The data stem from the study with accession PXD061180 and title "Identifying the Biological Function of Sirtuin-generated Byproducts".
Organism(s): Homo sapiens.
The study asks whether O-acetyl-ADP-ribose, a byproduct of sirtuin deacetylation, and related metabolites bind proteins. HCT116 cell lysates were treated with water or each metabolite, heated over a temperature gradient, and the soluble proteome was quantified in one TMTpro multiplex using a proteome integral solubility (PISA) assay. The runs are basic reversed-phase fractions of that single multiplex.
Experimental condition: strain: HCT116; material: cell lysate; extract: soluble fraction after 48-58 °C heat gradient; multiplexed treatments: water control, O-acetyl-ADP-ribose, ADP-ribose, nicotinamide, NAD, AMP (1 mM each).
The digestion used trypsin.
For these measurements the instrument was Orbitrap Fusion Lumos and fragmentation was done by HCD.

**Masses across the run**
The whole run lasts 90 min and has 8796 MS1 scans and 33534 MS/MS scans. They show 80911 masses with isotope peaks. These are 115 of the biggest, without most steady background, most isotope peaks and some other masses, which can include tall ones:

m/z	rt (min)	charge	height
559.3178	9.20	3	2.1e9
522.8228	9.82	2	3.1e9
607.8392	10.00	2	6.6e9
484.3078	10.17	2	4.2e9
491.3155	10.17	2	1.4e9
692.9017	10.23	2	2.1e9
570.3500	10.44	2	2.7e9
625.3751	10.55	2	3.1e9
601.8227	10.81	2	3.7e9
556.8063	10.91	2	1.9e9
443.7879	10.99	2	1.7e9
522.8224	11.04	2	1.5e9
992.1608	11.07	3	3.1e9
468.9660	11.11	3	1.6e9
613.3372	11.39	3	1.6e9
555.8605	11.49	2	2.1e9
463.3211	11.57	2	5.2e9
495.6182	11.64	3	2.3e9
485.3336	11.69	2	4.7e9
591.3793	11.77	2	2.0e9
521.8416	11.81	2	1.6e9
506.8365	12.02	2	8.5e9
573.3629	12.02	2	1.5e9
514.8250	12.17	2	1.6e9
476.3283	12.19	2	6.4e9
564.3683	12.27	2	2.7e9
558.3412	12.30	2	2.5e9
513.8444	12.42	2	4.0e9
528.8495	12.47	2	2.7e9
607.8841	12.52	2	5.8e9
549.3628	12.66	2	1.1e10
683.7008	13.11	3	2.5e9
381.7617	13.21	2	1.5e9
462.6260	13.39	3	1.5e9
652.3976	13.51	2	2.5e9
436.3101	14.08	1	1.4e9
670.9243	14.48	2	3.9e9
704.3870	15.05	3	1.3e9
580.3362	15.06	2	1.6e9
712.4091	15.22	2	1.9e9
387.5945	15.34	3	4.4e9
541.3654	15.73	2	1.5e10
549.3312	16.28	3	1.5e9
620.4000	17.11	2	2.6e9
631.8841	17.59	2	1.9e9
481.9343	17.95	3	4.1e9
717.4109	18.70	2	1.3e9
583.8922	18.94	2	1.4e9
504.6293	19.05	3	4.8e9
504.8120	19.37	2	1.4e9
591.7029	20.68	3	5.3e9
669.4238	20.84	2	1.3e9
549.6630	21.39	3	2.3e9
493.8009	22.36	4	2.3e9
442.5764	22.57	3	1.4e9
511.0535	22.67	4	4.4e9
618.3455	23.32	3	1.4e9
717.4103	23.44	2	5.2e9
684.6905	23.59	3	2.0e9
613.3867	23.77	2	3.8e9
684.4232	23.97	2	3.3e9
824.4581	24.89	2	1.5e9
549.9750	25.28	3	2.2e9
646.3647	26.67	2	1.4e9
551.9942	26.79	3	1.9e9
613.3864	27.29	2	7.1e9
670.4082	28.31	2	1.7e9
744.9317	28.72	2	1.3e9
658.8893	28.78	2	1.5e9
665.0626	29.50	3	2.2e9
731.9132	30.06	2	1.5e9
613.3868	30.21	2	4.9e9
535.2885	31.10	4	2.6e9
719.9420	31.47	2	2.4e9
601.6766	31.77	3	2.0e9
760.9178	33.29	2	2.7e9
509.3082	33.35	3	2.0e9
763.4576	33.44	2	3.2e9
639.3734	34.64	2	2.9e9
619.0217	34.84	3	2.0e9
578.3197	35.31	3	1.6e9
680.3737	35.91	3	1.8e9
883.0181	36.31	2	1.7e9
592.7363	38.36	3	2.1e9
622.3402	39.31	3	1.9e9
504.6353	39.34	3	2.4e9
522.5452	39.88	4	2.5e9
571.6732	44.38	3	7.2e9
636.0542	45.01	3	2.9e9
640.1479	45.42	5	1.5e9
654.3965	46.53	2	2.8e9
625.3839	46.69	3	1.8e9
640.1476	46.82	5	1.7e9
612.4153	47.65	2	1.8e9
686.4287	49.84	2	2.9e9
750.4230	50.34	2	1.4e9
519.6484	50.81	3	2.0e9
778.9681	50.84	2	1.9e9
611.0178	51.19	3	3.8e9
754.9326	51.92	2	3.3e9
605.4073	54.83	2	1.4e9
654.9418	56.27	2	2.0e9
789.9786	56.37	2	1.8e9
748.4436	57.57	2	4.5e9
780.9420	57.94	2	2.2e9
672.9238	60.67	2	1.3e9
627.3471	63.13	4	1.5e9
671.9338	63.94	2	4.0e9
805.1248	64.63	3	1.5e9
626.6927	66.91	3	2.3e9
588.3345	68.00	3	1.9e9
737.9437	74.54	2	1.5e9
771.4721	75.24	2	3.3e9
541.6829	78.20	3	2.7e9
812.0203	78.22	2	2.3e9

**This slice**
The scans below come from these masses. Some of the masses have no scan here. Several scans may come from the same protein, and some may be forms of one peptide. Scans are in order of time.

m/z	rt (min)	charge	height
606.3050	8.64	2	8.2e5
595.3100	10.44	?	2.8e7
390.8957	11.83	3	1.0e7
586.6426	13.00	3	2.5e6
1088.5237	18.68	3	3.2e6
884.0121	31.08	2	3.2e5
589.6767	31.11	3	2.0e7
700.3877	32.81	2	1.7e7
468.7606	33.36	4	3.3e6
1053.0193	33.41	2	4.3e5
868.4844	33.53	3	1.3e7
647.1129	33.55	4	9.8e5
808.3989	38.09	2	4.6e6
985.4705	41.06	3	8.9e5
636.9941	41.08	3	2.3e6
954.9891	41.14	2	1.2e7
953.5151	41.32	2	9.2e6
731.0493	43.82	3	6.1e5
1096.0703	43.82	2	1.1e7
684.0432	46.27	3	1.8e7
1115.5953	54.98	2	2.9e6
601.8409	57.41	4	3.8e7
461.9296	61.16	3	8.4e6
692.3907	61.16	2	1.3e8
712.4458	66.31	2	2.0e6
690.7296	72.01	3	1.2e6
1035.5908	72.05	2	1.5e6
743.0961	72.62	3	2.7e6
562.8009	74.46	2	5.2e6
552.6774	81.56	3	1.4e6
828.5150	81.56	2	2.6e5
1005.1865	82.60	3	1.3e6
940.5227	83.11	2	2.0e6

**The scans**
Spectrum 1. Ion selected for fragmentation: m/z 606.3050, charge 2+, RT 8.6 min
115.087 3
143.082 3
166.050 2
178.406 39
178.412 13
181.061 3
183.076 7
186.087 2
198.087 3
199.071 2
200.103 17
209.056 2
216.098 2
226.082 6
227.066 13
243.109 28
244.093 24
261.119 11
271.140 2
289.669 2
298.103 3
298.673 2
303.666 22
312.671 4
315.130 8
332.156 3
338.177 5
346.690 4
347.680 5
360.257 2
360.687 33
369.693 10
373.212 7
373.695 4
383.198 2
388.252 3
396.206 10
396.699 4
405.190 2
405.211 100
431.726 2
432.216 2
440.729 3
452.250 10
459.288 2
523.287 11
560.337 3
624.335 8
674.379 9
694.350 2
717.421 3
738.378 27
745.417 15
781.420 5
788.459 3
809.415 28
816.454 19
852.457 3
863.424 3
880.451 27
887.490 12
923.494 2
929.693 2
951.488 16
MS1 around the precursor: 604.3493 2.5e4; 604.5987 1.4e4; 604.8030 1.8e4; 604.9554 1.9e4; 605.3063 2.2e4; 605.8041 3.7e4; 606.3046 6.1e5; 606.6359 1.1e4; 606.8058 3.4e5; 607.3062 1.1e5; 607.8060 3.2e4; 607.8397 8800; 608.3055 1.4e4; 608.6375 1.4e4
Plausible peptides:
#1 [TMTpro]-M[Oxidation]ATNAAAQN: firm, 99%
Fragment assignments:
m/z 261.119: y2
m/z 332.156: y3
m/z 452.250: b1
m/z 523.287: b2
m/z 624.335: b3
m/z 738.378: b4
m/z 809.415: b5
m/z 880.451: b6
m/z 951.488: b7
m/z 243.109: y2-H2O
m/z 244.093: y2-NH3
m/z 315.130: y3-NH3
m/z 459.288: b2-CH4SO
m/z 560.337: b3-CH4SO
m/z 674.379: b4-CH4SO
m/z 745.417: b5-CH4SO
m/z 816.454: b6-CH4SO
m/z 863.424: b6-NH3
m/z 887.490: b7-CH4SO
m/z 781.420: a5
m/z 852.457: a6
m/z 923.494: a7
m/z 271.140: internal AAQ

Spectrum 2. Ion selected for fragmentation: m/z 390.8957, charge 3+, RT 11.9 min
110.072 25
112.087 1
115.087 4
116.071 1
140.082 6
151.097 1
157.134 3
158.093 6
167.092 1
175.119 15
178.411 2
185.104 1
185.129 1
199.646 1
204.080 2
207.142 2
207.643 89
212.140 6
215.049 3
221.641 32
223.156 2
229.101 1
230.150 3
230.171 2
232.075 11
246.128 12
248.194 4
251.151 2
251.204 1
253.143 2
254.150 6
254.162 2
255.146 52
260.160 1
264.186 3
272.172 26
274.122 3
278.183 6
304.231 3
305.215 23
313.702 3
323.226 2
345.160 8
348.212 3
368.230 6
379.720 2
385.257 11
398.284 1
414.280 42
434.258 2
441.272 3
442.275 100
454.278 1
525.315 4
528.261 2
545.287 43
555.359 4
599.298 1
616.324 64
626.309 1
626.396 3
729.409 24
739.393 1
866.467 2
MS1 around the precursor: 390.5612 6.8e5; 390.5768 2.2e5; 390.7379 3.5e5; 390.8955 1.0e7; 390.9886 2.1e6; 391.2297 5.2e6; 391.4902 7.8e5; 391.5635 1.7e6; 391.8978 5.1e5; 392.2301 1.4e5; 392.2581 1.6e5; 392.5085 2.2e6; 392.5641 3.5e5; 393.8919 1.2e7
Plausible peptides:
#1 [TMTpro]-HLAC[Carbamidomethyl]LPR: firm, 99%
Fragment assignments:
m/z 175.119: y1
m/z 272.172: y2
m/z 385.257: y3
m/z 545.287: y4
m/z 616.324: y5
m/z 729.409: y6
m/z 442.275: b1
m/z 221.641: b1^2+
m/z 555.359: b2
m/z 278.183: b2^2+
m/z 626.396: b3
m/z 313.702: b3^2+
m/z 158.093: y1-NH3
m/z 254.162: y2-H2O
m/z 255.146: y2-NH3
m/z 368.230: y3-NH3
m/z 528.261: y4-NH3
m/z 599.298: y5-NH3
m/z 414.280: a1
m/z 157.134: internal LA-CO
m/z 185.129: internal LA
m/z 204.080: internal AC[Carbamidomethyl]-CO
m/z 232.075: internal AC[Carbamidomethyl]
m/z 246.128: internal C[Carbamidomethyl]L-CO
m/z 274.122: internal C[Carbamidomethyl]L
m/z 345.160: internal LAC[Carbamidomethyl]
m/z 110.072: imm(H)
m/z 112.087: imm(R-NH3)
m/z 305.215: cleaved tag

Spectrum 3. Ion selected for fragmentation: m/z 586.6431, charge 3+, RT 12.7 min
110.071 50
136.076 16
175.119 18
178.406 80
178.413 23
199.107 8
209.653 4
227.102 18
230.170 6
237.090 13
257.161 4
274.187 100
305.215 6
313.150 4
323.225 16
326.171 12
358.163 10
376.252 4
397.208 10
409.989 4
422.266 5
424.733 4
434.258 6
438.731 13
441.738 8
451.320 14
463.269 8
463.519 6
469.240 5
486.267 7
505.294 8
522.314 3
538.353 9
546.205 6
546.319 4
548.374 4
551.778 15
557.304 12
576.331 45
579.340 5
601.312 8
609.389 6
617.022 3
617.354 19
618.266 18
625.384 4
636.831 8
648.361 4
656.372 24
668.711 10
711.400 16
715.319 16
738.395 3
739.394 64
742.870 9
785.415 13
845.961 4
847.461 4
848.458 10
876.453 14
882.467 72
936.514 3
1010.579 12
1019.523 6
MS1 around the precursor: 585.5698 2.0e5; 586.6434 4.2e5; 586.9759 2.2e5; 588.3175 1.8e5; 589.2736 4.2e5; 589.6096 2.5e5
Plausible peptides:
#1 [TMTpro]-EAAYHPEVAPDVR: firm, 99%
Fragment assignments:
m/z 175.119: y1
m/z 274.187: y2
m/z 486.267: y4
m/z 557.304: y5
m/z 656.372: y6
m/z 785.415: y7
m/z 882.467: y8
m/z 441.738: y8^2+
m/z 1019.523: y9
m/z 434.258: b1
m/z 505.294: b2
m/z 576.331: b3
m/z 739.394: b4
m/z 876.453: b5
m/z 438.731: b5^2+
m/z 551.778: b7^2+
m/z 601.312: b8^2+
m/z 636.831: b9^2+
m/z 742.870: b11^2+
m/z 257.161: y2-NH3
m/z 469.240: y4-NH3
m/z 711.400: a4
m/z 848.458: a5
m/z 199.107: internal PE-CO
m/z 227.102: internal PE
m/z 326.171: internal PEV
m/z 397.208: internal PEVA
m/z 110.071: imm(H)
m/z 136.076: imm(Y)
m/z 305.215: cleaved tag

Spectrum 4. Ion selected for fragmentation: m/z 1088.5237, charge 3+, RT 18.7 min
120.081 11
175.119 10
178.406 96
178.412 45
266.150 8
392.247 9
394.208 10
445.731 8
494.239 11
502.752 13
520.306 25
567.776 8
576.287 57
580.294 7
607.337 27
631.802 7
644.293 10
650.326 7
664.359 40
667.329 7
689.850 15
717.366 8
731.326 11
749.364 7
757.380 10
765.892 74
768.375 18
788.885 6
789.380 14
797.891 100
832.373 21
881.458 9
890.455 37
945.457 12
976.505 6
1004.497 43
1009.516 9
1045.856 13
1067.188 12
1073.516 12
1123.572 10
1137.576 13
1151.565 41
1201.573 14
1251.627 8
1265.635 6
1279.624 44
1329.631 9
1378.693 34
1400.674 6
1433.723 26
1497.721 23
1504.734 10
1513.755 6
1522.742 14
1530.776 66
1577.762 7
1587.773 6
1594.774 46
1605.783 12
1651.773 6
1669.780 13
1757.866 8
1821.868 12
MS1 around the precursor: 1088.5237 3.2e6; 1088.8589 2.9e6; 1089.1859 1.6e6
Plausible peptides:
#1 [TMTpro]-SGASGPENFQVGSM[Oxidation]PPAQQQITSGQM[Oxidation]HR: firm, 99%
Fragment assignments:
m/z 175.119: y1
m/z 644.293: y5
m/z 731.326: y6
m/z 832.373: y7
m/z 945.457: y8
m/z 1073.516: y9
m/z 1201.573: y10
m/z 1329.631: y11
m/z 1400.674: y12
m/z 1497.721: y13
m/z 749.364: y13^2+
m/z 1594.774: y14
m/z 797.891: y14^2+
m/z 392.247: b1
m/z 520.306: b3
m/z 607.337: b4
m/z 664.359: b5
m/z 890.455: b7
m/z 1004.497: b8
m/z 1151.565: b9
m/z 1279.624: b10
m/z 1378.693: b11
m/z 1522.742: b13
m/z 1669.780: b14
m/z 580.294: y5-CH4SO
m/z 667.329: y6-CH4SO
m/z 768.375: y7-CH4SO
m/z 881.458: y8-CH4SO
m/z 1009.516: y9-CH4SO
m/z 1137.576: y10-CH4SO
m/z 1265.635: y11-CH4SO
m/z 1433.723: y13-CH4SO
m/z 717.366: y13-CH4SO^2+
m/z 1530.776: y14-CH4SO
m/z 1577.762: y14-NH3
m/z 765.892: y14-CH4SO^2+
m/z 788.885: y14-H2O^2+
m/z 789.380: y14-NH3^2+
m/z 1821.868: y17-CH4SO
m/z 1504.734: b13-H2O
m/z 1605.783: b14-CH4SO
m/z 1651.773: b14-H2O
m/z 976.505: a8
m/z 1123.572: a9
m/z 1251.627: a10
m/z 1067.188: parent-CH4SO^3+
m/z 266.150: internal PPA
m/z 394.208: internal PPAQ
m/z 650.326: internal PPAQQQ
m/z 120.081: imm(F)

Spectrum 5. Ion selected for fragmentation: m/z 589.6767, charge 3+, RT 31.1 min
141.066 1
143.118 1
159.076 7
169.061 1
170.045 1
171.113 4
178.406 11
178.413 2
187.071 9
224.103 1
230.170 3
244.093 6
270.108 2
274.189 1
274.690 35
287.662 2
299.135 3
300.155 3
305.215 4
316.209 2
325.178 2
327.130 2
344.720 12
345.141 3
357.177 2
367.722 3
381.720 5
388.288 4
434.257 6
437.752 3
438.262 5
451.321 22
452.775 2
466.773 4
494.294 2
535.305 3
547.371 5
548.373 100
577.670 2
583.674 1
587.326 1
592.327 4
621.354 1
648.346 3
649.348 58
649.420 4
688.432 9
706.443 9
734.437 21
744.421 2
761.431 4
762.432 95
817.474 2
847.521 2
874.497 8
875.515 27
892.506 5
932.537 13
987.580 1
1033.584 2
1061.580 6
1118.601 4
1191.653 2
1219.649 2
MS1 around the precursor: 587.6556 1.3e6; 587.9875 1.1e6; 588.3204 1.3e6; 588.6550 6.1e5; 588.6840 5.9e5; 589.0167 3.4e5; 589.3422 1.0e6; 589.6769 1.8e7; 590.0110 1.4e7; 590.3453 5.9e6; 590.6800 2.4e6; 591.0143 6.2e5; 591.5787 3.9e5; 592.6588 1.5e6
Plausible peptides:
#1 [TMTpro]-ETGGILGEGTPK[TMTpro]: firm, 99%
Fragment assignments:
m/z 451.321: y1
m/z 548.373: y2
m/z 274.690: y2^2+
m/z 649.420: y3
m/z 706.443: y4
m/z 892.506: y6
m/z 434.257: b1
m/z 535.305: b2
m/z 592.327: b3
m/z 649.348: b4
m/z 762.432: b5
m/z 875.515: b6
m/z 932.537: b7
m/z 1061.580: b8
m/z 1118.601: b9
m/z 1219.649: b10
m/z 316.209: y3-H2O^2+
m/z 688.432: y4-H2O
m/z 344.720: y4-H2O^2+
m/z 817.474: y5-H2O
m/z 874.497: y6-H2O
m/z 437.752: y6-H2O^2+
m/z 987.580: y7-H2O
m/z 494.294: y7-H2O^2+
m/z 744.421: b5-H2O
m/z 621.354: a4
m/z 734.437: a5
m/z 847.521: a6
m/z 1033.584: a8
m/z 1191.653: a10
m/z 583.674: parent-H2O^3+
m/z 141.066: internal TG-H2O
m/z 143.118: internal GI-CO
m/z 159.076: internal TG
m/z 169.061: internal GE-H2O
m/z 171.113: internal GI
m/z 187.071: internal GE
m/z 244.093: internal GEG
m/z 300.155: internal LGE
m/z 345.141: internal GEGT
m/z 357.177: internal LGEG
m/z 305.215: cleaved tag

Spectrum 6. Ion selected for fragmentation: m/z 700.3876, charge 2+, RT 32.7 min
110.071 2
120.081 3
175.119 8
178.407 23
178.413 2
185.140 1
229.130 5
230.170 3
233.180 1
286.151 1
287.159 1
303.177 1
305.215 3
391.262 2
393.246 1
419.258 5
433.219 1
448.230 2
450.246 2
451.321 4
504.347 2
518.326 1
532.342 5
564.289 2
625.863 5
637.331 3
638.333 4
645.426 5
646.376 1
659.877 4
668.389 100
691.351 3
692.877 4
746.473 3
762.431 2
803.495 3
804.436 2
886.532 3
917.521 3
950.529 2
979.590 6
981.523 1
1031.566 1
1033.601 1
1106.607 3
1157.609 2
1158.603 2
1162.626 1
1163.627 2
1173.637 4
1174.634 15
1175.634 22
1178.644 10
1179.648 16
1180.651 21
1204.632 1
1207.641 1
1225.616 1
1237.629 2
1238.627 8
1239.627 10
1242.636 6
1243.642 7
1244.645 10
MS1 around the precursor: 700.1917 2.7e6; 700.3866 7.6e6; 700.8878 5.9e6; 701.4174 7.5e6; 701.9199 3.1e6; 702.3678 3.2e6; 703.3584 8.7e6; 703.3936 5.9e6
Plausible peptides:
#1 [TMTpro]-NLITGM[Oxidation]FQR: good, 90%
Fragment assignments:
m/z 175.119: y1
m/z 303.177: y2
m/z 450.246: y3
m/z 981.523: y8
m/z 419.258: b1
m/z 532.342: b2
m/z 645.426: b3
m/z 746.473: b4
m/z 803.495: b5
m/z 950.529: b6
m/z 286.151: y2-NH3
m/z 433.219: y3-NH3
m/z 691.351: y6-CH4SO
m/z 804.436: y7-CH4SO
m/z 917.521: y8-CH4SO
m/z 886.532: b6-CH4SO
m/z 1033.601: b7-CH4SO
m/z 1207.641: b8-H2O
m/z 391.262: a1
m/z 504.347: a2
m/z 668.389: parent-CH4SO^2+
m/z 120.081: imm(F)
m/z 305.215: cleaved tag

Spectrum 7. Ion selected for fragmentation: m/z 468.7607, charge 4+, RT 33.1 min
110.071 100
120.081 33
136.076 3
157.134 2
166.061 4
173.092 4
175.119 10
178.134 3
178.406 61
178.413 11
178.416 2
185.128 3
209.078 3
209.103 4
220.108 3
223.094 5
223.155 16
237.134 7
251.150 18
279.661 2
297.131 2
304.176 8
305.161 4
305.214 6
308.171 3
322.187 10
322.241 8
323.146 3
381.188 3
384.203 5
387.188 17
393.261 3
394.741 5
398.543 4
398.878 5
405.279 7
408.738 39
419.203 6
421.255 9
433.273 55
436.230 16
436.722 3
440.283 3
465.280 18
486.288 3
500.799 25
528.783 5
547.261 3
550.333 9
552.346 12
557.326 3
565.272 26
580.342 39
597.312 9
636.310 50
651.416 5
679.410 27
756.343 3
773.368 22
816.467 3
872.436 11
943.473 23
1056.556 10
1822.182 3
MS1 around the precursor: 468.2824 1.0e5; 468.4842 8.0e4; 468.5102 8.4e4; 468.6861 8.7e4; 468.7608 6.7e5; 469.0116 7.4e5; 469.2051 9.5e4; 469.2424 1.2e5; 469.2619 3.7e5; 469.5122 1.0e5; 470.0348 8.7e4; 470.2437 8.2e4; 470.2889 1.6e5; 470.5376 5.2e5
Plausible peptides:
#1 [TMTpro]-QFVHLAVHAENFR: firm, 99%
Fragment assignments:
m/z 175.119: y1
m/z 322.187: y2
m/z 436.230: y3
m/z 565.272: y4
m/z 636.310: y5
m/z 773.368: y6
m/z 387.188: y6^2+
m/z 872.436: y7
m/z 436.722: y7^2+
m/z 943.473: y8
m/z 1056.556: y9
m/z 528.783: y9^2+
m/z 597.312: y10^2+
m/z 398.543: y10^3+
m/z 433.273: b1
m/z 580.342: b2
m/z 679.410: b3
m/z 816.467: b4
m/z 408.738: b4^2+
m/z 465.280: b5^2+
m/z 500.799: b6^2+
m/z 550.333: b7^2+
m/z 304.176: y2-H2O
m/z 305.161: y2-NH3
m/z 419.203: y3-NH3
m/z 547.261: y4-H2O
m/z 756.343: y6-NH3
m/z 405.279: a1
m/z 552.346: a2
m/z 651.416: a3
m/z 157.134: internal LA-CO
m/z 185.128: internal LA
m/z 209.103: internal HA
m/z 223.155: internal HL-CO
m/z 237.134: internal VH
m/z 251.150: internal HL
m/z 308.171: internal AVH
m/z 384.203: internal FVH
m/z 421.255: internal VHLA
m/z 110.071: imm(H)
m/z 120.081: imm(F)
m/z 305.214: cleaved tag
m/z 398.878: y10^3+ iso1

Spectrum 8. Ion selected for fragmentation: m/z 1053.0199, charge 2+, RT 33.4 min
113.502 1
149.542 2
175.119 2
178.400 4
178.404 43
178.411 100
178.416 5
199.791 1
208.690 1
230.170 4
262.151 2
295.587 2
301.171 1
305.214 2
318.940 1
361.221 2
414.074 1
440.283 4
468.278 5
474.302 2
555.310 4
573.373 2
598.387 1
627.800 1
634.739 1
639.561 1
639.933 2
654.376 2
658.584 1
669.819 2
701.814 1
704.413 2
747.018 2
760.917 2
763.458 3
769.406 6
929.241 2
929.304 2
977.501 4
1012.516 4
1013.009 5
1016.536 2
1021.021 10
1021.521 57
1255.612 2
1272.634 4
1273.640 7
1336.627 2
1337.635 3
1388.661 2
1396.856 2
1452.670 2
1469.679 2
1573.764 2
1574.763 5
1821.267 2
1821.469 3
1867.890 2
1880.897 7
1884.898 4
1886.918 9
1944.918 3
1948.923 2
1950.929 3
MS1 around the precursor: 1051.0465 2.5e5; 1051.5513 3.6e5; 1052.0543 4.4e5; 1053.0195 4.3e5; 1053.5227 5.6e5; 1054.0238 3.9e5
Plausible peptides:
#1 [TMTpro]-YSVDQENNM[Oxidation]MVLVSR: good, 85%
#2 something unlisted: speculative, 15%
Fragment assignments:
m/z 175.119: y1
m/z 262.151: y2
m/z 361.221: y3
m/z 474.302: y4
m/z 573.373: y5
m/z 704.413: y6
m/z 1336.627: y11
m/z 468.278: b1
m/z 555.310: b2
m/z 654.376: b3
m/z 769.406: b4
m/z 1272.634: y11-CH4SO
m/z 1573.764: y14-CH4SO
m/z 1337.635: b9-CH4SO
m/z 440.283: a1
m/z 1021.021: parent-CH4SO^2+
m/z 305.214: cleaved tag

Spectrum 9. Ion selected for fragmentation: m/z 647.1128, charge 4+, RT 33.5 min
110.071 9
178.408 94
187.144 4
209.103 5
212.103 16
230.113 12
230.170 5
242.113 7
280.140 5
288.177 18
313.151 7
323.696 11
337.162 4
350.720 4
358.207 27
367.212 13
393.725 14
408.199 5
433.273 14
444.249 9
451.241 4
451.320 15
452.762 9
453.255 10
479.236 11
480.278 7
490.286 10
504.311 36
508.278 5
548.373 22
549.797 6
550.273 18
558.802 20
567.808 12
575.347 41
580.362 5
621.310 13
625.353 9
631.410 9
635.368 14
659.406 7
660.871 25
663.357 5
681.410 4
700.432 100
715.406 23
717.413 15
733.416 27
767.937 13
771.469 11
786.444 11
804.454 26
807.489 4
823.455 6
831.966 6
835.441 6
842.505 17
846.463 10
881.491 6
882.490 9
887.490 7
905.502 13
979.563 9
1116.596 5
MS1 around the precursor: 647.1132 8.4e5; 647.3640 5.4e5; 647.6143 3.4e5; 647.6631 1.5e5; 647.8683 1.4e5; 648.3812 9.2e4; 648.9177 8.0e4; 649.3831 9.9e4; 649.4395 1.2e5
Plausible peptides:
#1 [TMTpro]-QAAASATQTIAAAQHAAST[Dehydrated]PK[TMTpro]: speculative, 35%
#2 [TMTpro]-QAAASATQT[Dehydrated]IAAAQHAASTPK[TMTpro]: speculative, 30%
#3 [TMTpro]-QAAASAT[Dehydrated]QTIAAAQHAASTPK[TMTpro]: speculative, 10%
#4 [TMTpro]-QAAASATQTIAAAQHAAS[Dehydrated]TPK[TMTpro]: speculative, 5%
#5 something unlisted: speculative, 20%
The fragments leave the site open.
Fragment assignments for the leading candidate:
m/z 451.320: y1
m/z 548.373: y2
m/z 631.410: y3
m/z 433.273: b1
m/z 504.311: b2
m/z 575.347: b3
m/z 733.416: b5
m/z 804.454: b6
m/z 905.502: b7
m/z 700.432: y4-H2O
m/z 350.720: y4-H2O^2+
m/z 771.469: y5-H2O
m/z 842.505: y6-H2O
m/z 979.563: y7-H2O
m/z 490.286: y7-H2O^2+
m/z 625.353: y10-H2O^2+
m/z 660.871: y11-H2O^2+
m/z 717.413: y12-H2O^2+
m/z 767.937: y13-H2O^2+
m/z 831.966: y14-H2O^2+
m/z 882.490: y15-H2O^2+
m/z 715.406: b5-H2O
m/z 786.444: b6-H2O
m/z 887.490: b7-H2O
m/z 1116.596: b9-H2O
m/z 209.103: internal HA
m/z 212.103: internal TQ-H2O
m/z 230.113: internal TQ
m/z 242.113: internal AST[Dehydrated]
m/z 280.140: internal HAA
m/z 313.151: internal AAST[Dehydrated]
m/z 337.162: internal AQH
m/z 408.199: internal AAQH
m/z 110.071: imm(H)

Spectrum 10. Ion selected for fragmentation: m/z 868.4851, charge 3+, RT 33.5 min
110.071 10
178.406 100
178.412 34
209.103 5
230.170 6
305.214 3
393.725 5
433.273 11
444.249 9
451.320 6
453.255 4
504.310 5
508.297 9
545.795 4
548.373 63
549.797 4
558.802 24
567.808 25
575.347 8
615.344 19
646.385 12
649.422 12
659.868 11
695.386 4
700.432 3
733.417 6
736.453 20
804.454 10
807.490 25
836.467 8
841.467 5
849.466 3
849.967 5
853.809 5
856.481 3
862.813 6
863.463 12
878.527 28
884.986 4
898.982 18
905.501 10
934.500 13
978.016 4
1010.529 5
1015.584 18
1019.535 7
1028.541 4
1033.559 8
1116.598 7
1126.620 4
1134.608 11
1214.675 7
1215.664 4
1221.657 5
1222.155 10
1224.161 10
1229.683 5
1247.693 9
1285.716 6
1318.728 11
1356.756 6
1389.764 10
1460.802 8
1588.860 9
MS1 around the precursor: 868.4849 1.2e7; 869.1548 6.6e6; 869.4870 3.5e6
Plausible peptides:
#1 [TMTpro]-QAAASATQTIAAAQHAASTPK[TMTpro]: firm, 99%
Fragment assignments:
m/z 451.320: y1
m/z 548.373: y2
m/z 649.422: y3
m/z 736.453: y4
m/z 807.490: y5
m/z 878.527: y6
m/z 1015.584: y7
m/z 508.297: y7^2+
m/z 1214.675: y9
m/z 1285.716: y10
m/z 1356.756: y11
m/z 433.273: b1
m/z 504.310: b2
m/z 575.347: b3
m/z 646.385: b4
m/z 733.417: b5
m/z 804.454: b6
m/z 905.501: b7
m/z 1033.559: b8
m/z 1134.608: b9
m/z 1247.693: b10
m/z 1318.728: b11
m/z 1389.764: b12
m/z 1460.802: b13
m/z 1588.860: b14
m/z 863.463: b15^2+
m/z 898.982: b16^2+
m/z 934.500: b17^2+
m/z 978.016: b18^2+
m/z 1028.541: b19^2+
m/z 1126.620: y8-NH3
m/z 841.467: y14-NH3^2+
m/z 1116.598: b9-H2O
m/z 1229.683: b10-H2O
m/z 1019.535: b19-H2O^2+
m/z 862.813: parent-NH3^3+
m/z 209.103: internal HA
m/z 444.249: internal TQTI
m/z 110.071: imm(H)
m/z 305.214: cleaved tag

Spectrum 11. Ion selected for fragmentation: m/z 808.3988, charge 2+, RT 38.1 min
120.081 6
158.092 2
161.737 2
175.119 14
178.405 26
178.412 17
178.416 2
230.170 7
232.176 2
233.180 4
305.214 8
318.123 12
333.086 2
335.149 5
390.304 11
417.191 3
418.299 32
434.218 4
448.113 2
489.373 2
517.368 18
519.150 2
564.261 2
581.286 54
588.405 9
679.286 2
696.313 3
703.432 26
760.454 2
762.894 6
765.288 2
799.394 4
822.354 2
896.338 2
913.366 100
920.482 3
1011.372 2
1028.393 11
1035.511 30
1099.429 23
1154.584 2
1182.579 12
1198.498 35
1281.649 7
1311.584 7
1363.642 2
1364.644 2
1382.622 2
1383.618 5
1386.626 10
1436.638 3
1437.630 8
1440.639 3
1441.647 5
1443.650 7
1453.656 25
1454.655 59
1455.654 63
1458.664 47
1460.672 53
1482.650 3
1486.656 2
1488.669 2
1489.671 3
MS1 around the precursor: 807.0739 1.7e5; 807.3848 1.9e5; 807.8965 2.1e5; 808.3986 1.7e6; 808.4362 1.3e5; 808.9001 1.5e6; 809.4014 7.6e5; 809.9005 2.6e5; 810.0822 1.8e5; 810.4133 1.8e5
Plausible peptides:
#1 [TMTpro]-LVADGC[Carbamidomethyl]DFVC[Carbamidomethyl]R: firm, 99%
Fragment assignments:
m/z 175.119: y1
m/z 335.149: y2
m/z 434.218: y3
m/z 581.286: y4
m/z 696.313: y5
m/z 913.366: y7
m/z 1028.393: y8
m/z 1099.429: y9
m/z 1198.498: y10
m/z 418.299: b1
m/z 517.368: b2
m/z 588.405: b3
m/z 703.432: b4
m/z 760.454: b5
m/z 920.482: b6
m/z 1035.511: b7
m/z 1182.579: b8
m/z 1281.649: b9
m/z 158.092: y1-NH3
m/z 318.123: y2-NH3
m/z 417.191: y3-NH3
m/z 564.261: y4-NH3
m/z 679.286: y5-NH3
m/z 896.338: y7-NH3
m/z 1011.372: y8-NH3
m/z 390.304: a1
m/z 489.373: a2
m/z 1154.584: a8
m/z 799.394: parent-H2O^2+
m/z 333.086: internal DGC[Carbamidomethyl]
m/z 448.113: internal DGC[Carbamidomethyl]D
m/z 120.081: imm(F)
m/z 305.214: cleaved tag

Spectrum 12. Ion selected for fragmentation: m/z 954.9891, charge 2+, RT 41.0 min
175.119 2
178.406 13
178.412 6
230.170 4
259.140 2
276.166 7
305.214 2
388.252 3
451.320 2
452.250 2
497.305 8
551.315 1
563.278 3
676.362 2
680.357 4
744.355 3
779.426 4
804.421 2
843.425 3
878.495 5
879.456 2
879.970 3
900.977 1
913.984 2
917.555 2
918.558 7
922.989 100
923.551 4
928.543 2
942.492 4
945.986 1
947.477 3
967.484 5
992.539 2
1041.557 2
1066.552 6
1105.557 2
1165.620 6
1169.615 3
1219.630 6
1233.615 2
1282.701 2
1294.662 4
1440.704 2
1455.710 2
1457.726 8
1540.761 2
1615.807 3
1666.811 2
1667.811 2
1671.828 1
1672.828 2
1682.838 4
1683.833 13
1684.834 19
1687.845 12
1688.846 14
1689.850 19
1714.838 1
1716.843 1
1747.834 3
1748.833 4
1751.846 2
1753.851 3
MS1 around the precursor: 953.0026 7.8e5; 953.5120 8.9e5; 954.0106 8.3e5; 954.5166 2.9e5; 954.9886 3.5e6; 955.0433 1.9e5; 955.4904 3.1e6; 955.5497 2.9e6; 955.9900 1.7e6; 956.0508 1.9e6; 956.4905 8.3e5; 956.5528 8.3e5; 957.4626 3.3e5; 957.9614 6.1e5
Plausible peptides:
#1 [TMTpro]-M[Oxidation]YEVVYQIGTETR: firm, 99%
Fragment assignments:
m/z 175.119: y1
m/z 276.166: y2
m/z 563.278: y5
m/z 676.362: y6
m/z 804.421: y7
m/z 967.484: y8
m/z 1066.552: y9
m/z 1165.620: y10
m/z 1294.662: y11
m/z 1457.726: y12
m/z 452.250: b1
m/z 744.355: b3
m/z 843.425: b4
m/z 942.492: b5
m/z 1105.557: b6
m/z 1233.615: b7
m/z 259.140: y2-NH3
m/z 1440.704: y12-NH3
m/z 551.315: b2-CH4SO
m/z 680.357: b3-CH4SO
m/z 779.426: b4-CH4SO
m/z 878.495: b5-CH4SO
m/z 1041.557: b6-CH4SO
m/z 1169.615: b7-CH4SO
m/z 1282.701: b8-CH4SO
m/z 1615.807: b11-H2O
m/z 1716.843: b12-H2O
m/z 922.989: parent-CH4SO^2+
m/z 945.986: parent-H2O^2+
m/z 305.214: cleaved tag

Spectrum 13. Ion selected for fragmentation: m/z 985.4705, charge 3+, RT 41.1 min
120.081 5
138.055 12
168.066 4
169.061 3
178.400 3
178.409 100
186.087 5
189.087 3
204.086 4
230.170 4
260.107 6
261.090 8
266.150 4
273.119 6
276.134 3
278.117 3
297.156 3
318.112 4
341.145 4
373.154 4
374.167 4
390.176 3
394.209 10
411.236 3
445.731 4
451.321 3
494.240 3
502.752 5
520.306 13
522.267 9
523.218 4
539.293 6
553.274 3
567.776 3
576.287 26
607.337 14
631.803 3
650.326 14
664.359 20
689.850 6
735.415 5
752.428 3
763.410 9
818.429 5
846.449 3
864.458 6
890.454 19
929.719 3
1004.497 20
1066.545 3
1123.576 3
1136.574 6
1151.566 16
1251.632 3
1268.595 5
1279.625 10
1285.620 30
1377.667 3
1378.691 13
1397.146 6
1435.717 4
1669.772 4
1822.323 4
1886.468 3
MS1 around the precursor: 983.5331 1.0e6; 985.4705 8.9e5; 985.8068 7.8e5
Relative to scan 4, the neutral mass is about 309.16 Da lighter. Recurring here: scan 4's b4, b5, b7, b8, b9, b10, b11 and b14. Moved by the same mass: that scan's y7 to 523.218 (y5 here), y14 to 1285.620 (y12 here).
Plausible peptides:
#1 [TMTpro]-SGASGPENFQVGSM[Oxidation]PPAQQQITSGQM: good, 90%
Fragment assignments:
m/z 278.117: y2
m/z 523.218: y5
m/z 1285.620: y12
m/z 520.306: b3
m/z 607.337: b4
m/z 664.359: b5
m/z 890.454: b7
m/z 1004.497: b8
m/z 1151.566: b9
m/z 1279.625: b10
m/z 1378.691: b11
m/z 1435.717: b12
m/z 1669.772: b14
m/z 260.107: y2-H2O
m/z 261.090: y2-NH3
m/z 318.112: y3-NH3
m/z 1268.595: y12-NH3
m/z 1123.576: a9
m/z 1251.632: a10
m/z 266.150: internal PPA
m/z 273.119: internal SGQ
m/z 297.156: internal PAQ
m/z 341.145: internal PEN
m/z 374.167: internal TSGQ
m/z 390.176: internal NFQ
m/z 394.209: internal PPAQ
m/z 522.267: internal PPAQQ
m/z 553.274: internal PAQQQ
m/z 650.326: internal PPAQQQ
m/z 120.081: imm(F)

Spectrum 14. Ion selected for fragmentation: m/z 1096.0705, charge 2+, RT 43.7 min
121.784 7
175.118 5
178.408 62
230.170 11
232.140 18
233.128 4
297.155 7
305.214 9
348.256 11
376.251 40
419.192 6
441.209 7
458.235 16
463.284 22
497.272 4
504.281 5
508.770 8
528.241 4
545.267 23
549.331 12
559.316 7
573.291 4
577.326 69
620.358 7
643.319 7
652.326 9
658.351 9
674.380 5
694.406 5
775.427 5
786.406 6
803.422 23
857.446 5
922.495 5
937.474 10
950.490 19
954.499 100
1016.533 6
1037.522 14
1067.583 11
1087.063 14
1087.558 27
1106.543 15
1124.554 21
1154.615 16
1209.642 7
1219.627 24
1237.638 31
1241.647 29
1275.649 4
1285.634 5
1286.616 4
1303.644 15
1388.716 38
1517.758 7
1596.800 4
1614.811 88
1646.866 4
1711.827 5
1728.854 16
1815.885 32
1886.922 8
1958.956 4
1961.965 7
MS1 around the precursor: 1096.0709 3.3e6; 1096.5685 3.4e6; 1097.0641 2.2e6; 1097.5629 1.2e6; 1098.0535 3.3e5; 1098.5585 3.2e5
Plausible peptides:
#1 [TMTpro]-ASNPEFSSIPAQISPEGR: firm, 99%
Fragment assignments:
m/z 175.118: y1
m/z 232.140: y2
m/z 458.235: y4
m/z 545.267: y5
m/z 658.351: y6
m/z 786.406: y7
m/z 857.446: y8
m/z 954.499: y9
m/z 1067.583: y10
m/z 1154.615: y11
m/z 1241.647: y12
m/z 1388.716: y13
m/z 1517.758: y14
m/z 1614.811: y15
m/z 1728.854: y16
m/z 1815.885: y17
m/z 376.251: b1
m/z 463.284: b2
m/z 577.326: b3
m/z 674.380: b4
m/z 803.422: b5
m/z 950.490: b6
m/z 1037.522: b7
m/z 1124.554: b8
m/z 1237.638: b9
m/z 1646.866: b13
m/z 441.209: y4-NH3
m/z 528.241: y5-NH3
m/z 937.474: y9-NH3
m/z 1596.800: y15-H2O
m/z 1711.827: y16-NH3
m/z 559.316: b3-H2O
m/z 1106.543: b8-H2O
m/z 1219.627: b9-H2O
m/z 348.256: a1
m/z 549.331: a3
m/z 775.427: a5
m/z 922.495: a6
m/z 1209.642: a9
m/z 1087.063: parent-H2O^2+
m/z 1087.558: parent-NH3^2+
m/z 297.155: internal PAQ
m/z 497.272: internal PAQIS
m/z 305.214: cleaved tag

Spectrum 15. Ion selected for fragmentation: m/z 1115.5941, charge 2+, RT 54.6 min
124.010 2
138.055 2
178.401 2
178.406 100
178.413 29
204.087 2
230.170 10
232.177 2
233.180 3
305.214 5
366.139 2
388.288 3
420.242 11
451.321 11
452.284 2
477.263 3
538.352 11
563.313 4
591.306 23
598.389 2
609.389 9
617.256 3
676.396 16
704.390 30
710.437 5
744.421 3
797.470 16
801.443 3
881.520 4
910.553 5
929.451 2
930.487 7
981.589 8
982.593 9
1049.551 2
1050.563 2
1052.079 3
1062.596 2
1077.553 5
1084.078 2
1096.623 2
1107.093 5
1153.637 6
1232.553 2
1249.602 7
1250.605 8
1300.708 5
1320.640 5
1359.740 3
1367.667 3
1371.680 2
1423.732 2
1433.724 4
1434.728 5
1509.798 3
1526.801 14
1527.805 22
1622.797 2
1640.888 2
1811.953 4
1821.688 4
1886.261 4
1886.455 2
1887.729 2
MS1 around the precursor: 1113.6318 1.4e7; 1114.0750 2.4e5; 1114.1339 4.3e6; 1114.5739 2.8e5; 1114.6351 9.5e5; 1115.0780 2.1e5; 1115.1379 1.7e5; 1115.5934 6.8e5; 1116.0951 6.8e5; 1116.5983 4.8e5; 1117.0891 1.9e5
Plausible peptides:
#1 [TMTpro]-N[Deamidated]GNLPEFGDAISTASK[TMTpro]: firm, 99%
Fragment assignments:
m/z 451.321: y1
m/z 538.352: y2
m/z 609.389: y3
m/z 710.437: y4
m/z 797.470: y5
m/z 910.553: y6
m/z 981.589: y7
m/z 1096.623: y8
m/z 1153.637: y9
m/z 1300.708: y10
m/z 1526.801: y12
m/z 420.242: b1
m/z 477.263: b2
m/z 591.306: b3
m/z 704.390: b4
m/z 801.443: b5
m/z 930.487: b6
m/z 1077.553: b7
m/z 1249.602: b9
m/z 1320.640: b10
m/z 1433.724: b11
m/z 563.313: a3
m/z 676.396: a4
m/z 1107.093: parent-NH3^2+
m/z 617.256: internal PEFGDA
m/z 305.214: cleaved tag
m/z 982.593: y7 iso1
m/z 1250.605: b9 iso1
m/z 1434.728: b11 iso1
m/z 1527.805: y12 iso1

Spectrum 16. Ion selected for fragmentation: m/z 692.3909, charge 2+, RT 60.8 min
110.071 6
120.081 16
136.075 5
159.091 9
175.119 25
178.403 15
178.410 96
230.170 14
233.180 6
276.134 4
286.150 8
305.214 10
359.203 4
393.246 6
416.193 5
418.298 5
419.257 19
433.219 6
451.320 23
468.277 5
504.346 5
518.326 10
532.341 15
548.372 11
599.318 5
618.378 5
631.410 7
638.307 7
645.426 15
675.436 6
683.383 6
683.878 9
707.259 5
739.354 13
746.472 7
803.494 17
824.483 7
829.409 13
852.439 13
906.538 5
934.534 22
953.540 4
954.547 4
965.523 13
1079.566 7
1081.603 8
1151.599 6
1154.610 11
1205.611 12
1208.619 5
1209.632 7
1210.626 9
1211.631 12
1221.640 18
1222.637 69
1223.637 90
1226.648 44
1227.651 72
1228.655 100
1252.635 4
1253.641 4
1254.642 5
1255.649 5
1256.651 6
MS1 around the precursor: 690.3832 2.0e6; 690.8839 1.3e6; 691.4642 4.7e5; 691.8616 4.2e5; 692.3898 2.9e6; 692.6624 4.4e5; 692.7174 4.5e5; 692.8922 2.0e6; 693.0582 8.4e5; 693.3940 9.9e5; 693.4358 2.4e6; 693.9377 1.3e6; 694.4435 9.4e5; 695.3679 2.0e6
Compared with scan 6, the neutral mass is about 15.99 Da lighter. The peaks in common include scan 6's b1, b2, b3, b4, b5 and y1. Moved by the same mass: scan 6's b6 to 934.534, y8 to 965.523.
Plausible peptides:
#1 [TMTpro]-NLITGMFQR: firm, 99%
Fragment assignments:
m/z 175.119: y1
m/z 638.307: y5
m/z 739.354: y6
m/z 852.439: y7
m/z 965.523: y8
m/z 419.257: b1
m/z 532.341: b2
m/z 645.426: b3
m/z 746.472: b4
m/z 803.494: b5
m/z 934.534: b6
m/z 1081.603: b7
m/z 286.150: y2-NH3
m/z 433.219: y3-NH3
m/z 504.346: a2
m/z 906.538: a6
m/z 683.383: parent-H2O^2+
m/z 683.878: parent-NH3^2+
m/z 120.081: imm(F)
m/z 305.214: cleaved tag

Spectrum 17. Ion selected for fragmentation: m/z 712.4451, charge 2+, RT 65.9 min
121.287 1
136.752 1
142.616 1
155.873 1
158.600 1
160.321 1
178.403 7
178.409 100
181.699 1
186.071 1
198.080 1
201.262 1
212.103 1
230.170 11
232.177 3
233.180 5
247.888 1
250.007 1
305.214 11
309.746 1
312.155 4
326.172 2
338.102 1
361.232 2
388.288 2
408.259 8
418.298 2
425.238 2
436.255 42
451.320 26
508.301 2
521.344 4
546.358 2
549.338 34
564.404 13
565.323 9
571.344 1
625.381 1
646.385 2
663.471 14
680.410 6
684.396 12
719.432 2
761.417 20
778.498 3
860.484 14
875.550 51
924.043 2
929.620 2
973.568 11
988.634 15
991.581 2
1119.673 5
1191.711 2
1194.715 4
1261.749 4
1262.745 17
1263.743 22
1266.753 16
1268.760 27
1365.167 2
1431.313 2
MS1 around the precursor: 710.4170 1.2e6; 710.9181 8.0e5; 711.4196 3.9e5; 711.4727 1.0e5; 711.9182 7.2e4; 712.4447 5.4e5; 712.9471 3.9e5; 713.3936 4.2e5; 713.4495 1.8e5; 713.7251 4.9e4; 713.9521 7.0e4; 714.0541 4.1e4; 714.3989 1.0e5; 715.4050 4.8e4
Plausible peptides:
#1 [TMTpro]-MLPDVLK[TMTpro]: firm, 99%
Fragment assignments:
m/z 451.320: y1
m/z 564.404: y2
m/z 663.471: y3
m/z 778.498: y4
m/z 875.550: y5
m/z 988.634: y6
m/z 436.255: b1
m/z 549.338: b2
m/z 646.385: b3
m/z 761.417: b4
m/z 860.484: b5
m/z 973.568: b6
m/z 408.259: a1
m/z 521.344: a2
m/z 312.155: internal PDV
m/z 326.172: internal LPD
m/z 425.238: internal LPDV
m/z 305.214: cleaved tag

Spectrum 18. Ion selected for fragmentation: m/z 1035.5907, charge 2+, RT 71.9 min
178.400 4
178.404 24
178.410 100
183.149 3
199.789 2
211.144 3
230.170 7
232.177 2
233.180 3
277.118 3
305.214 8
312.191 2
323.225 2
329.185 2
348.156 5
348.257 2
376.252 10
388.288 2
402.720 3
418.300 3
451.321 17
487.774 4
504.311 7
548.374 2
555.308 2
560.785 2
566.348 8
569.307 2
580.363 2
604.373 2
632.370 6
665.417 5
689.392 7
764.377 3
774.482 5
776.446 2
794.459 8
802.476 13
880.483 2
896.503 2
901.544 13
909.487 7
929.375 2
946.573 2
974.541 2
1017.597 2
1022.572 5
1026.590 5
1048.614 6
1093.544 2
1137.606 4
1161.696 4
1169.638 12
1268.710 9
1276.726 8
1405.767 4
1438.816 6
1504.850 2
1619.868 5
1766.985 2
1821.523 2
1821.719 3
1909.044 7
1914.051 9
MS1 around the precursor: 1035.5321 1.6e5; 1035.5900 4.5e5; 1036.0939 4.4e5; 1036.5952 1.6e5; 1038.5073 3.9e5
Plausible peptides:
#1 [TMTpro]-AQQGIVFLDEVDK[TMTpro]: firm, 99%
Fragment assignments:
m/z 451.321: y1
m/z 566.348: y2
m/z 665.417: y3
m/z 794.459: y4
m/z 909.487: y5
m/z 1022.572: y6
m/z 1169.638: y7
m/z 1268.710: y8
m/z 1438.816: y10
m/z 376.252: b1
m/z 504.311: b2
m/z 632.370: b3
m/z 689.392: b4
m/z 802.476: b5
m/z 901.544: b6
m/z 1048.614: b7
m/z 1161.696: b8
m/z 1276.726: b9
m/z 1405.767: b10
m/z 1504.850: b11
m/z 1619.868: b12
m/z 776.446: y4-H2O
m/z 348.257: a1
m/z 604.373: a3
m/z 774.482: a5
m/z 1026.590: parent-H2O^2+
m/z 305.214: cleaved tag

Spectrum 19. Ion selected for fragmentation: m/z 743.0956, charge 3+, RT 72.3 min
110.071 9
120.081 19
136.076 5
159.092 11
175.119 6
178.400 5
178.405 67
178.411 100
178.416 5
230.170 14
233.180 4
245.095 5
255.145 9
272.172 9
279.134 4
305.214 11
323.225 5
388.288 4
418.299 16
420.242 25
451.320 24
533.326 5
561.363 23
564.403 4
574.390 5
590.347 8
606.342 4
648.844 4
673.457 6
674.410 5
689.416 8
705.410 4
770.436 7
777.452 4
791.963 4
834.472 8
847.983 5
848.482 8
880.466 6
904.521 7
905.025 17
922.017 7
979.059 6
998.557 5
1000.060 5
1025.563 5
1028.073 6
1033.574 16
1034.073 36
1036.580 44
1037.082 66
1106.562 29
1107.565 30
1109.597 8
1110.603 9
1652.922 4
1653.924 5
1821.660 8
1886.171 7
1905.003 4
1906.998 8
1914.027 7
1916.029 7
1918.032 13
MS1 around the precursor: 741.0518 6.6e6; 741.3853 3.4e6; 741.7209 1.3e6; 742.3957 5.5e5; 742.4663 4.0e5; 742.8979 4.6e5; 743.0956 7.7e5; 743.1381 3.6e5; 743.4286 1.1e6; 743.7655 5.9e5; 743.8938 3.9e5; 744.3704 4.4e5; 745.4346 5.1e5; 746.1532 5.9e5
Plausible peptides:
#1 [TMTpro]-DIGVK[TMTpro]PEFSFNIPR: firm, 99%
Fragment assignments:
m/z 175.119: y1
m/z 272.172: y2
m/z 880.466: y7
m/z 1106.562: y9
m/z 847.983: y12^2+
m/z 904.521: y13^2+
m/z 420.242: b1
m/z 533.326: b2
m/z 590.347: b3
m/z 689.416: b4
m/z 561.363: b5^2+
m/z 674.410: b7^2+
m/z 922.017: b11^2+
m/z 255.145: y2-NH3
m/z 120.081: imm(F)
m/z 305.214: cleaved tag
m/z 848.482: y12^2+ iso1
m/z 1107.565: y9 iso1

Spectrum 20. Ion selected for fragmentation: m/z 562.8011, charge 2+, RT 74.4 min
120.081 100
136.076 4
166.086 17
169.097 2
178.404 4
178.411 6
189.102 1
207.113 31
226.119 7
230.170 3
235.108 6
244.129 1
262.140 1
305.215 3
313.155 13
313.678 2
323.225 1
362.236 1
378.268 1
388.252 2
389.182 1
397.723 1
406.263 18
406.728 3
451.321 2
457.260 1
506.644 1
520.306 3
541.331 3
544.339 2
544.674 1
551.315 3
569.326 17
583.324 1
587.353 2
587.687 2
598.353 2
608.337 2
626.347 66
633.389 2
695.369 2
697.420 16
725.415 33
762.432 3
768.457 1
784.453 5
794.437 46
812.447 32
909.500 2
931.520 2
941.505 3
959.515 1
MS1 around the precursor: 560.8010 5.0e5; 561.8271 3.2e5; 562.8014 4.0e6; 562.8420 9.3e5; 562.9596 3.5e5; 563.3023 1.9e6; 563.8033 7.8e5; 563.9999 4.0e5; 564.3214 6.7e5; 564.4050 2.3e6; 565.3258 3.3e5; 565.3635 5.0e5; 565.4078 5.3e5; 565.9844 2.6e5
Plausible peptides:
#1 [TMTpro]-TYGVSFF: firm, 99%
Fragment assignments:
m/z 166.086: y1
m/z 313.155: y2
m/z 406.263: b1
m/z 569.326: b2
m/z 626.347: b3
m/z 725.415: b4
m/z 812.447: b5
m/z 959.515: b6
m/z 551.315: b2-H2O
m/z 608.337: b3-H2O
m/z 794.437: b5-H2O
m/z 941.505: b6-H2O
m/z 378.268: a1
m/z 541.331: a2
m/z 598.353: a3
m/z 697.420: a4
m/z 784.453: a5
m/z 931.520: a6
m/z 207.113: internal SF-CO
m/z 226.119: internal GVS-H2O
m/z 235.108: internal SF
m/z 244.129: internal GVS
m/z 120.081: imm(F)
m/z 136.076: imm(Y)
m/z 305.215: cleaved tag

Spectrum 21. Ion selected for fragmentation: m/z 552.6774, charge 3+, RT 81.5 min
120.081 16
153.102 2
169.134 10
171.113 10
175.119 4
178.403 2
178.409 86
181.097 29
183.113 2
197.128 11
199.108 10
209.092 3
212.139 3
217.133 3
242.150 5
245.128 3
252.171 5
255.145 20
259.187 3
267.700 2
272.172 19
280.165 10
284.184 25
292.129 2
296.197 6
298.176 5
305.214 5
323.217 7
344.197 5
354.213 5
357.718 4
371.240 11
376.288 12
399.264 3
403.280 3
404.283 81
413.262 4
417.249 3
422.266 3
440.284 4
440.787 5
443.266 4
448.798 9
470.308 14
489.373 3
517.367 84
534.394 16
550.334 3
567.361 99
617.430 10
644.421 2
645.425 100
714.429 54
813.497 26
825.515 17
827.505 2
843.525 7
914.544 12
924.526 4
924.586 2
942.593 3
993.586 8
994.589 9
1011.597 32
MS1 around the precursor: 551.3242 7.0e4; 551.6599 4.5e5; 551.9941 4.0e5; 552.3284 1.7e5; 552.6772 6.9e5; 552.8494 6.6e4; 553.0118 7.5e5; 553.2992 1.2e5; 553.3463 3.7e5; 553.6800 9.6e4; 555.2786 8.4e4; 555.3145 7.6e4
Plausible peptides:
#1 [TMTpro]-VLQPTVFPVVPR: firm, 99%
Fragment assignments:
m/z 175.119: y1
m/z 272.172: y2
m/z 371.240: y3
m/z 470.308: y4
m/z 567.361: y5
m/z 284.184: y5^2+
m/z 714.429: y6
m/z 357.718: y6^2+
m/z 813.497: y7
m/z 914.544: y8
m/z 1011.597: y9
m/z 404.283: b1
m/z 517.367: b2
m/z 645.425: b3
m/z 843.525: b5
m/z 942.593: b6
m/z 255.145: y2-NH3
m/z 354.213: y3-NH3
m/z 550.334: y5-NH3
m/z 993.586: y9-H2O
m/z 825.515: b5-H2O
m/z 924.586: b6-H2O
m/z 376.288: a1
m/z 489.373: a2
m/z 617.430: a3
m/z 169.134: internal PV-CO
m/z 171.113: internal PT-CO
m/z 181.097: internal PT-H2O
m/z 197.128: internal PV
m/z 199.108: internal PT
m/z 217.133: internal FP-CO
m/z 242.150: internal LQ
m/z 245.128: internal FP
m/z 280.165: internal PTV-H2O
m/z 296.197: internal PVV
m/z 298.176: internal PTV
m/z 344.197: internal VFP
m/z 443.266: internal VFPV
m/z 120.081: imm(F)
m/z 305.214: cleaved tag
m/z 994.589: y9-H2O iso1

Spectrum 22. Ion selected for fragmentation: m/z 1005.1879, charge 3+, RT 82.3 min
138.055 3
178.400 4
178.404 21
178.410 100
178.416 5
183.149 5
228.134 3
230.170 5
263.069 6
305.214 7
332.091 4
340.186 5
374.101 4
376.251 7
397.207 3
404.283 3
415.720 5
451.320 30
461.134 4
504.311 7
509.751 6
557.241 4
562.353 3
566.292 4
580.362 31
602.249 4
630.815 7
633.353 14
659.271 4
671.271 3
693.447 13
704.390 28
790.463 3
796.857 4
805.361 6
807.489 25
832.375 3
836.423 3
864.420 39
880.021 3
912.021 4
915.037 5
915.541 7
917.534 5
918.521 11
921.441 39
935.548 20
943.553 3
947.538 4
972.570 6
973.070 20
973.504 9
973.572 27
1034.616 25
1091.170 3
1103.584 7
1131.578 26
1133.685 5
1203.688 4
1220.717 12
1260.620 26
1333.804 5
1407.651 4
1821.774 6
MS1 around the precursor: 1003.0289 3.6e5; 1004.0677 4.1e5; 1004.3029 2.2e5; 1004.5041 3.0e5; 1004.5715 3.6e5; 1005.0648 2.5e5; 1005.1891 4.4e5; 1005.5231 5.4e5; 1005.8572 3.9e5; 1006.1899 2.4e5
Plausible peptides:
#1 [TMTpro]-AQEAC[Carbamidomethyl]GPLEM[Oxidation]DSALSVVQNLEK[TMTpro]: firm, 99%
Fragment assignments:
m/z 451.320: y1
m/z 580.362: y2
m/z 693.447: y3
m/z 807.489: y4
m/z 935.548: y5
m/z 1034.616: y6
m/z 1133.685: y7
m/z 1220.717: y8
m/z 1333.804: y9
m/z 376.251: b1
m/z 504.311: b2
m/z 633.353: b3
m/z 704.390: b4
m/z 864.420: b5
m/z 921.441: b6
m/z 1131.578: b8
m/z 1260.620: b9
m/z 1407.651: b10
m/z 562.353: y2-H2O
m/z 790.463: y4-NH3
m/z 917.534: y5-H2O
m/z 918.521: y5-NH3
m/z 1203.688: y8-NH3
m/z 836.423: a5
m/z 1103.584: a8
m/z 228.134: internal VQ
m/z 263.069: internal M[Oxidation]D
m/z 340.186: internal PLE
m/z 397.207: internal GPLE
m/z 602.249: internal PLEM[Oxidation]D
m/z 305.214: cleaved tag

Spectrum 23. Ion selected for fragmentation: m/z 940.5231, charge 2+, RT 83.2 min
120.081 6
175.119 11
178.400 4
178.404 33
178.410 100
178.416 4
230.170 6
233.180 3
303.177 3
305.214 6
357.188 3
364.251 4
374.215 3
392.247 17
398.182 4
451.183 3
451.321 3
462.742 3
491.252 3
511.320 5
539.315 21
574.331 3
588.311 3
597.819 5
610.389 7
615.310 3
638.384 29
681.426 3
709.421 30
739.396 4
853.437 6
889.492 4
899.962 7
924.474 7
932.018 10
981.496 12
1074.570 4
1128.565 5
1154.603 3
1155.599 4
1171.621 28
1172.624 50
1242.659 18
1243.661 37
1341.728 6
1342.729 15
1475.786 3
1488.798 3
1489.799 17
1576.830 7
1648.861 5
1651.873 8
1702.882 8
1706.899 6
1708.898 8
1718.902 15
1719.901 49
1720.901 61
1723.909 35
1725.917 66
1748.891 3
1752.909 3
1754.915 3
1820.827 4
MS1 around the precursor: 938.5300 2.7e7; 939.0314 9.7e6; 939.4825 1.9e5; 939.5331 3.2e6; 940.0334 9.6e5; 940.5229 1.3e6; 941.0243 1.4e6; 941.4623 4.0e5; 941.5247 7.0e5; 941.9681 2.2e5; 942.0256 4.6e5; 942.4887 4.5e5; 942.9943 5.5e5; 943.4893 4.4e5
Plausible peptides:
#1 [TMTpro]-SFVAPWNSLSLAQR: firm, 99%
Fragment assignments:
m/z 175.119: y1
m/z 303.177: y2
m/z 374.215: y3
m/z 574.331: y5
m/z 1074.570: y9
m/z 1171.621: y10
m/z 1242.659: y11
m/z 1341.728: y12
m/z 1488.798: y13
m/z 392.247: b1
m/z 539.315: b2
m/z 638.384: b3
m/z 709.421: b4
m/z 357.188: y3-NH3
m/z 1154.603: y10-NH3
m/z 1489.799: b11-NH3
m/z 364.251: a1
m/z 511.320: a2
m/z 610.389: a3
m/z 681.426: a4
m/z 398.182: internal PWN
m/z 120.081: imm(F)
m/z 305.214: cleaved tag
m/z 1155.599: y10-NH3 iso1

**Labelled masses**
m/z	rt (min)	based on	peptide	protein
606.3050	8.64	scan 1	[TMTpro]-M[Oxidation]ATNAAAQN	TLN1
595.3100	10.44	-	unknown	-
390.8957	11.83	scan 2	[TMTpro]-HLAC[Carbamidomethyl]LPR	TIMP1
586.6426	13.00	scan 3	[TMTpro]-EAAYHPEVAPDVR	TLN1
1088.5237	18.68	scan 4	[TMTpro]-SGASGPENFQVGSM[Oxidation]PPAQQQITSGQM[Oxidation]HR	TLN1
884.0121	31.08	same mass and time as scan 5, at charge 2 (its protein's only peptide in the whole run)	[TMTpro]-ETGGILGEGTPK[TMTpro]	CLCC1 (rests on one peptide)
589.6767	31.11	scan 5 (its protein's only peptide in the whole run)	[TMTpro]-ETGGILGEGTPK[TMTpro]	CLCC1 (rests on one peptide)
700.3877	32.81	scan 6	[TMTpro]-NLITGM[Oxidation]FQR	EEF1G
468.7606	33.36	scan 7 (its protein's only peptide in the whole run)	[TMTpro]-QFVHLAVHAENFR	TBC1D24 (rests on one peptide)
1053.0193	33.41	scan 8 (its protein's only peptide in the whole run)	[TMTpro]-YSVDQENNM[Oxidation]MVLVSR	STARD7 (rests on one peptide)
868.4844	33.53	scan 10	[TMTpro]-QAAASATQTIAAAQHAASTPK[TMTpro]	TLN1
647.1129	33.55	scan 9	[TMTpro]-QAAASATQTIAAAQHAAST[Dehydrated]PK[TMTpro] (site uncertain)	TLN1
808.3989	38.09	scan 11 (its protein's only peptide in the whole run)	[TMTpro]-LVADGC[Carbamidomethyl]DFVC[Carbamidomethyl]R	M6PR (rests on one peptide)
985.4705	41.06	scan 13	[TMTpro]-SGASGPENFQVGSM[Oxidation]PPAQQQITSGQM	TLN1
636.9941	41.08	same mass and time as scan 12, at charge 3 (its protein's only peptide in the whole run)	[TMTpro]-M[Oxidation]YEVVYQIGTETR	PCYOX1 (rests on one peptide)
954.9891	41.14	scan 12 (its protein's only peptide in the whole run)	[TMTpro]-M[Oxidation]YEVVYQIGTETR	PCYOX1 (rests on one peptide)
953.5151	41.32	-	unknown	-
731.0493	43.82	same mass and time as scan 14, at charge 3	[TMTpro]-ASNPEFSSIPAQISPEGR	TLN1
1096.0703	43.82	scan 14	[TMTpro]-ASNPEFSSIPAQISPEGR	TLN1
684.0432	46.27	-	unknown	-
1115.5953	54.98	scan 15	[TMTpro]-N[Deamidated]GNLPEFGDAISTASK[TMTpro]	TLN1
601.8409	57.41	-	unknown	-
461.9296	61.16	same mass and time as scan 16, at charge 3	[TMTpro]-NLITGMFQR	EEF1G
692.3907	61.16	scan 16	[TMTpro]-NLITGMFQR	EEF1G
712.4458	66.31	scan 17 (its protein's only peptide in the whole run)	[TMTpro]-MLPDVLK[TMTpro]	CAAP1 (rests on one peptide)
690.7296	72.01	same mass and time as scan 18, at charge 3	[TMTpro]-AQQGIVFLDEVDK[TMTpro]	CLPX
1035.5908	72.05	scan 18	[TMTpro]-AQQGIVFLDEVDK[TMTpro]	CLPX
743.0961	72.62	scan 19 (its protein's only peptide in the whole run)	[TMTpro]-DIGVK[TMTpro]PEFSFNIPR	ANKRD27 (rests on one peptide)
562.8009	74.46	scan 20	[TMTpro]-TYGVSFF	TLN1 (or a close relative)
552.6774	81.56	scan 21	[TMTpro]-VLQPTVFPVVPR	ACSL1
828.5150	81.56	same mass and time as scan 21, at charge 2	[TMTpro]-VLQPTVFPVVPR	ACSL1
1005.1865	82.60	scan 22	[TMTpro]-AQEAC[Carbamidomethyl]GPLEM[Oxidation]DSALSVVQNLEK[TMTpro]	TLN1
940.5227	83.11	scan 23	[TMTpro]-SFVAPWNSLSLAQR	TIMP1

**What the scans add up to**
- Scans 1, 3, 4, 9, 10, 13, 14, 15, 20 and 22: 9 peptides of Talin-1 (TLN1, Q9Y490). These scans cover residues 307-313, 455-482, 899-907, 923-943, 1041-1062, 1416-1431, 1576-1593 and 2221-2233 of its 2541 residues. 1 of the peptides could also come from a close relative.
- Scans 2 and 23: 2 peptides of Metalloproteinase inhibitor 1 (TIMP1, P01033). These scans cover residues 123-136 and 186-192 of its 207 residues.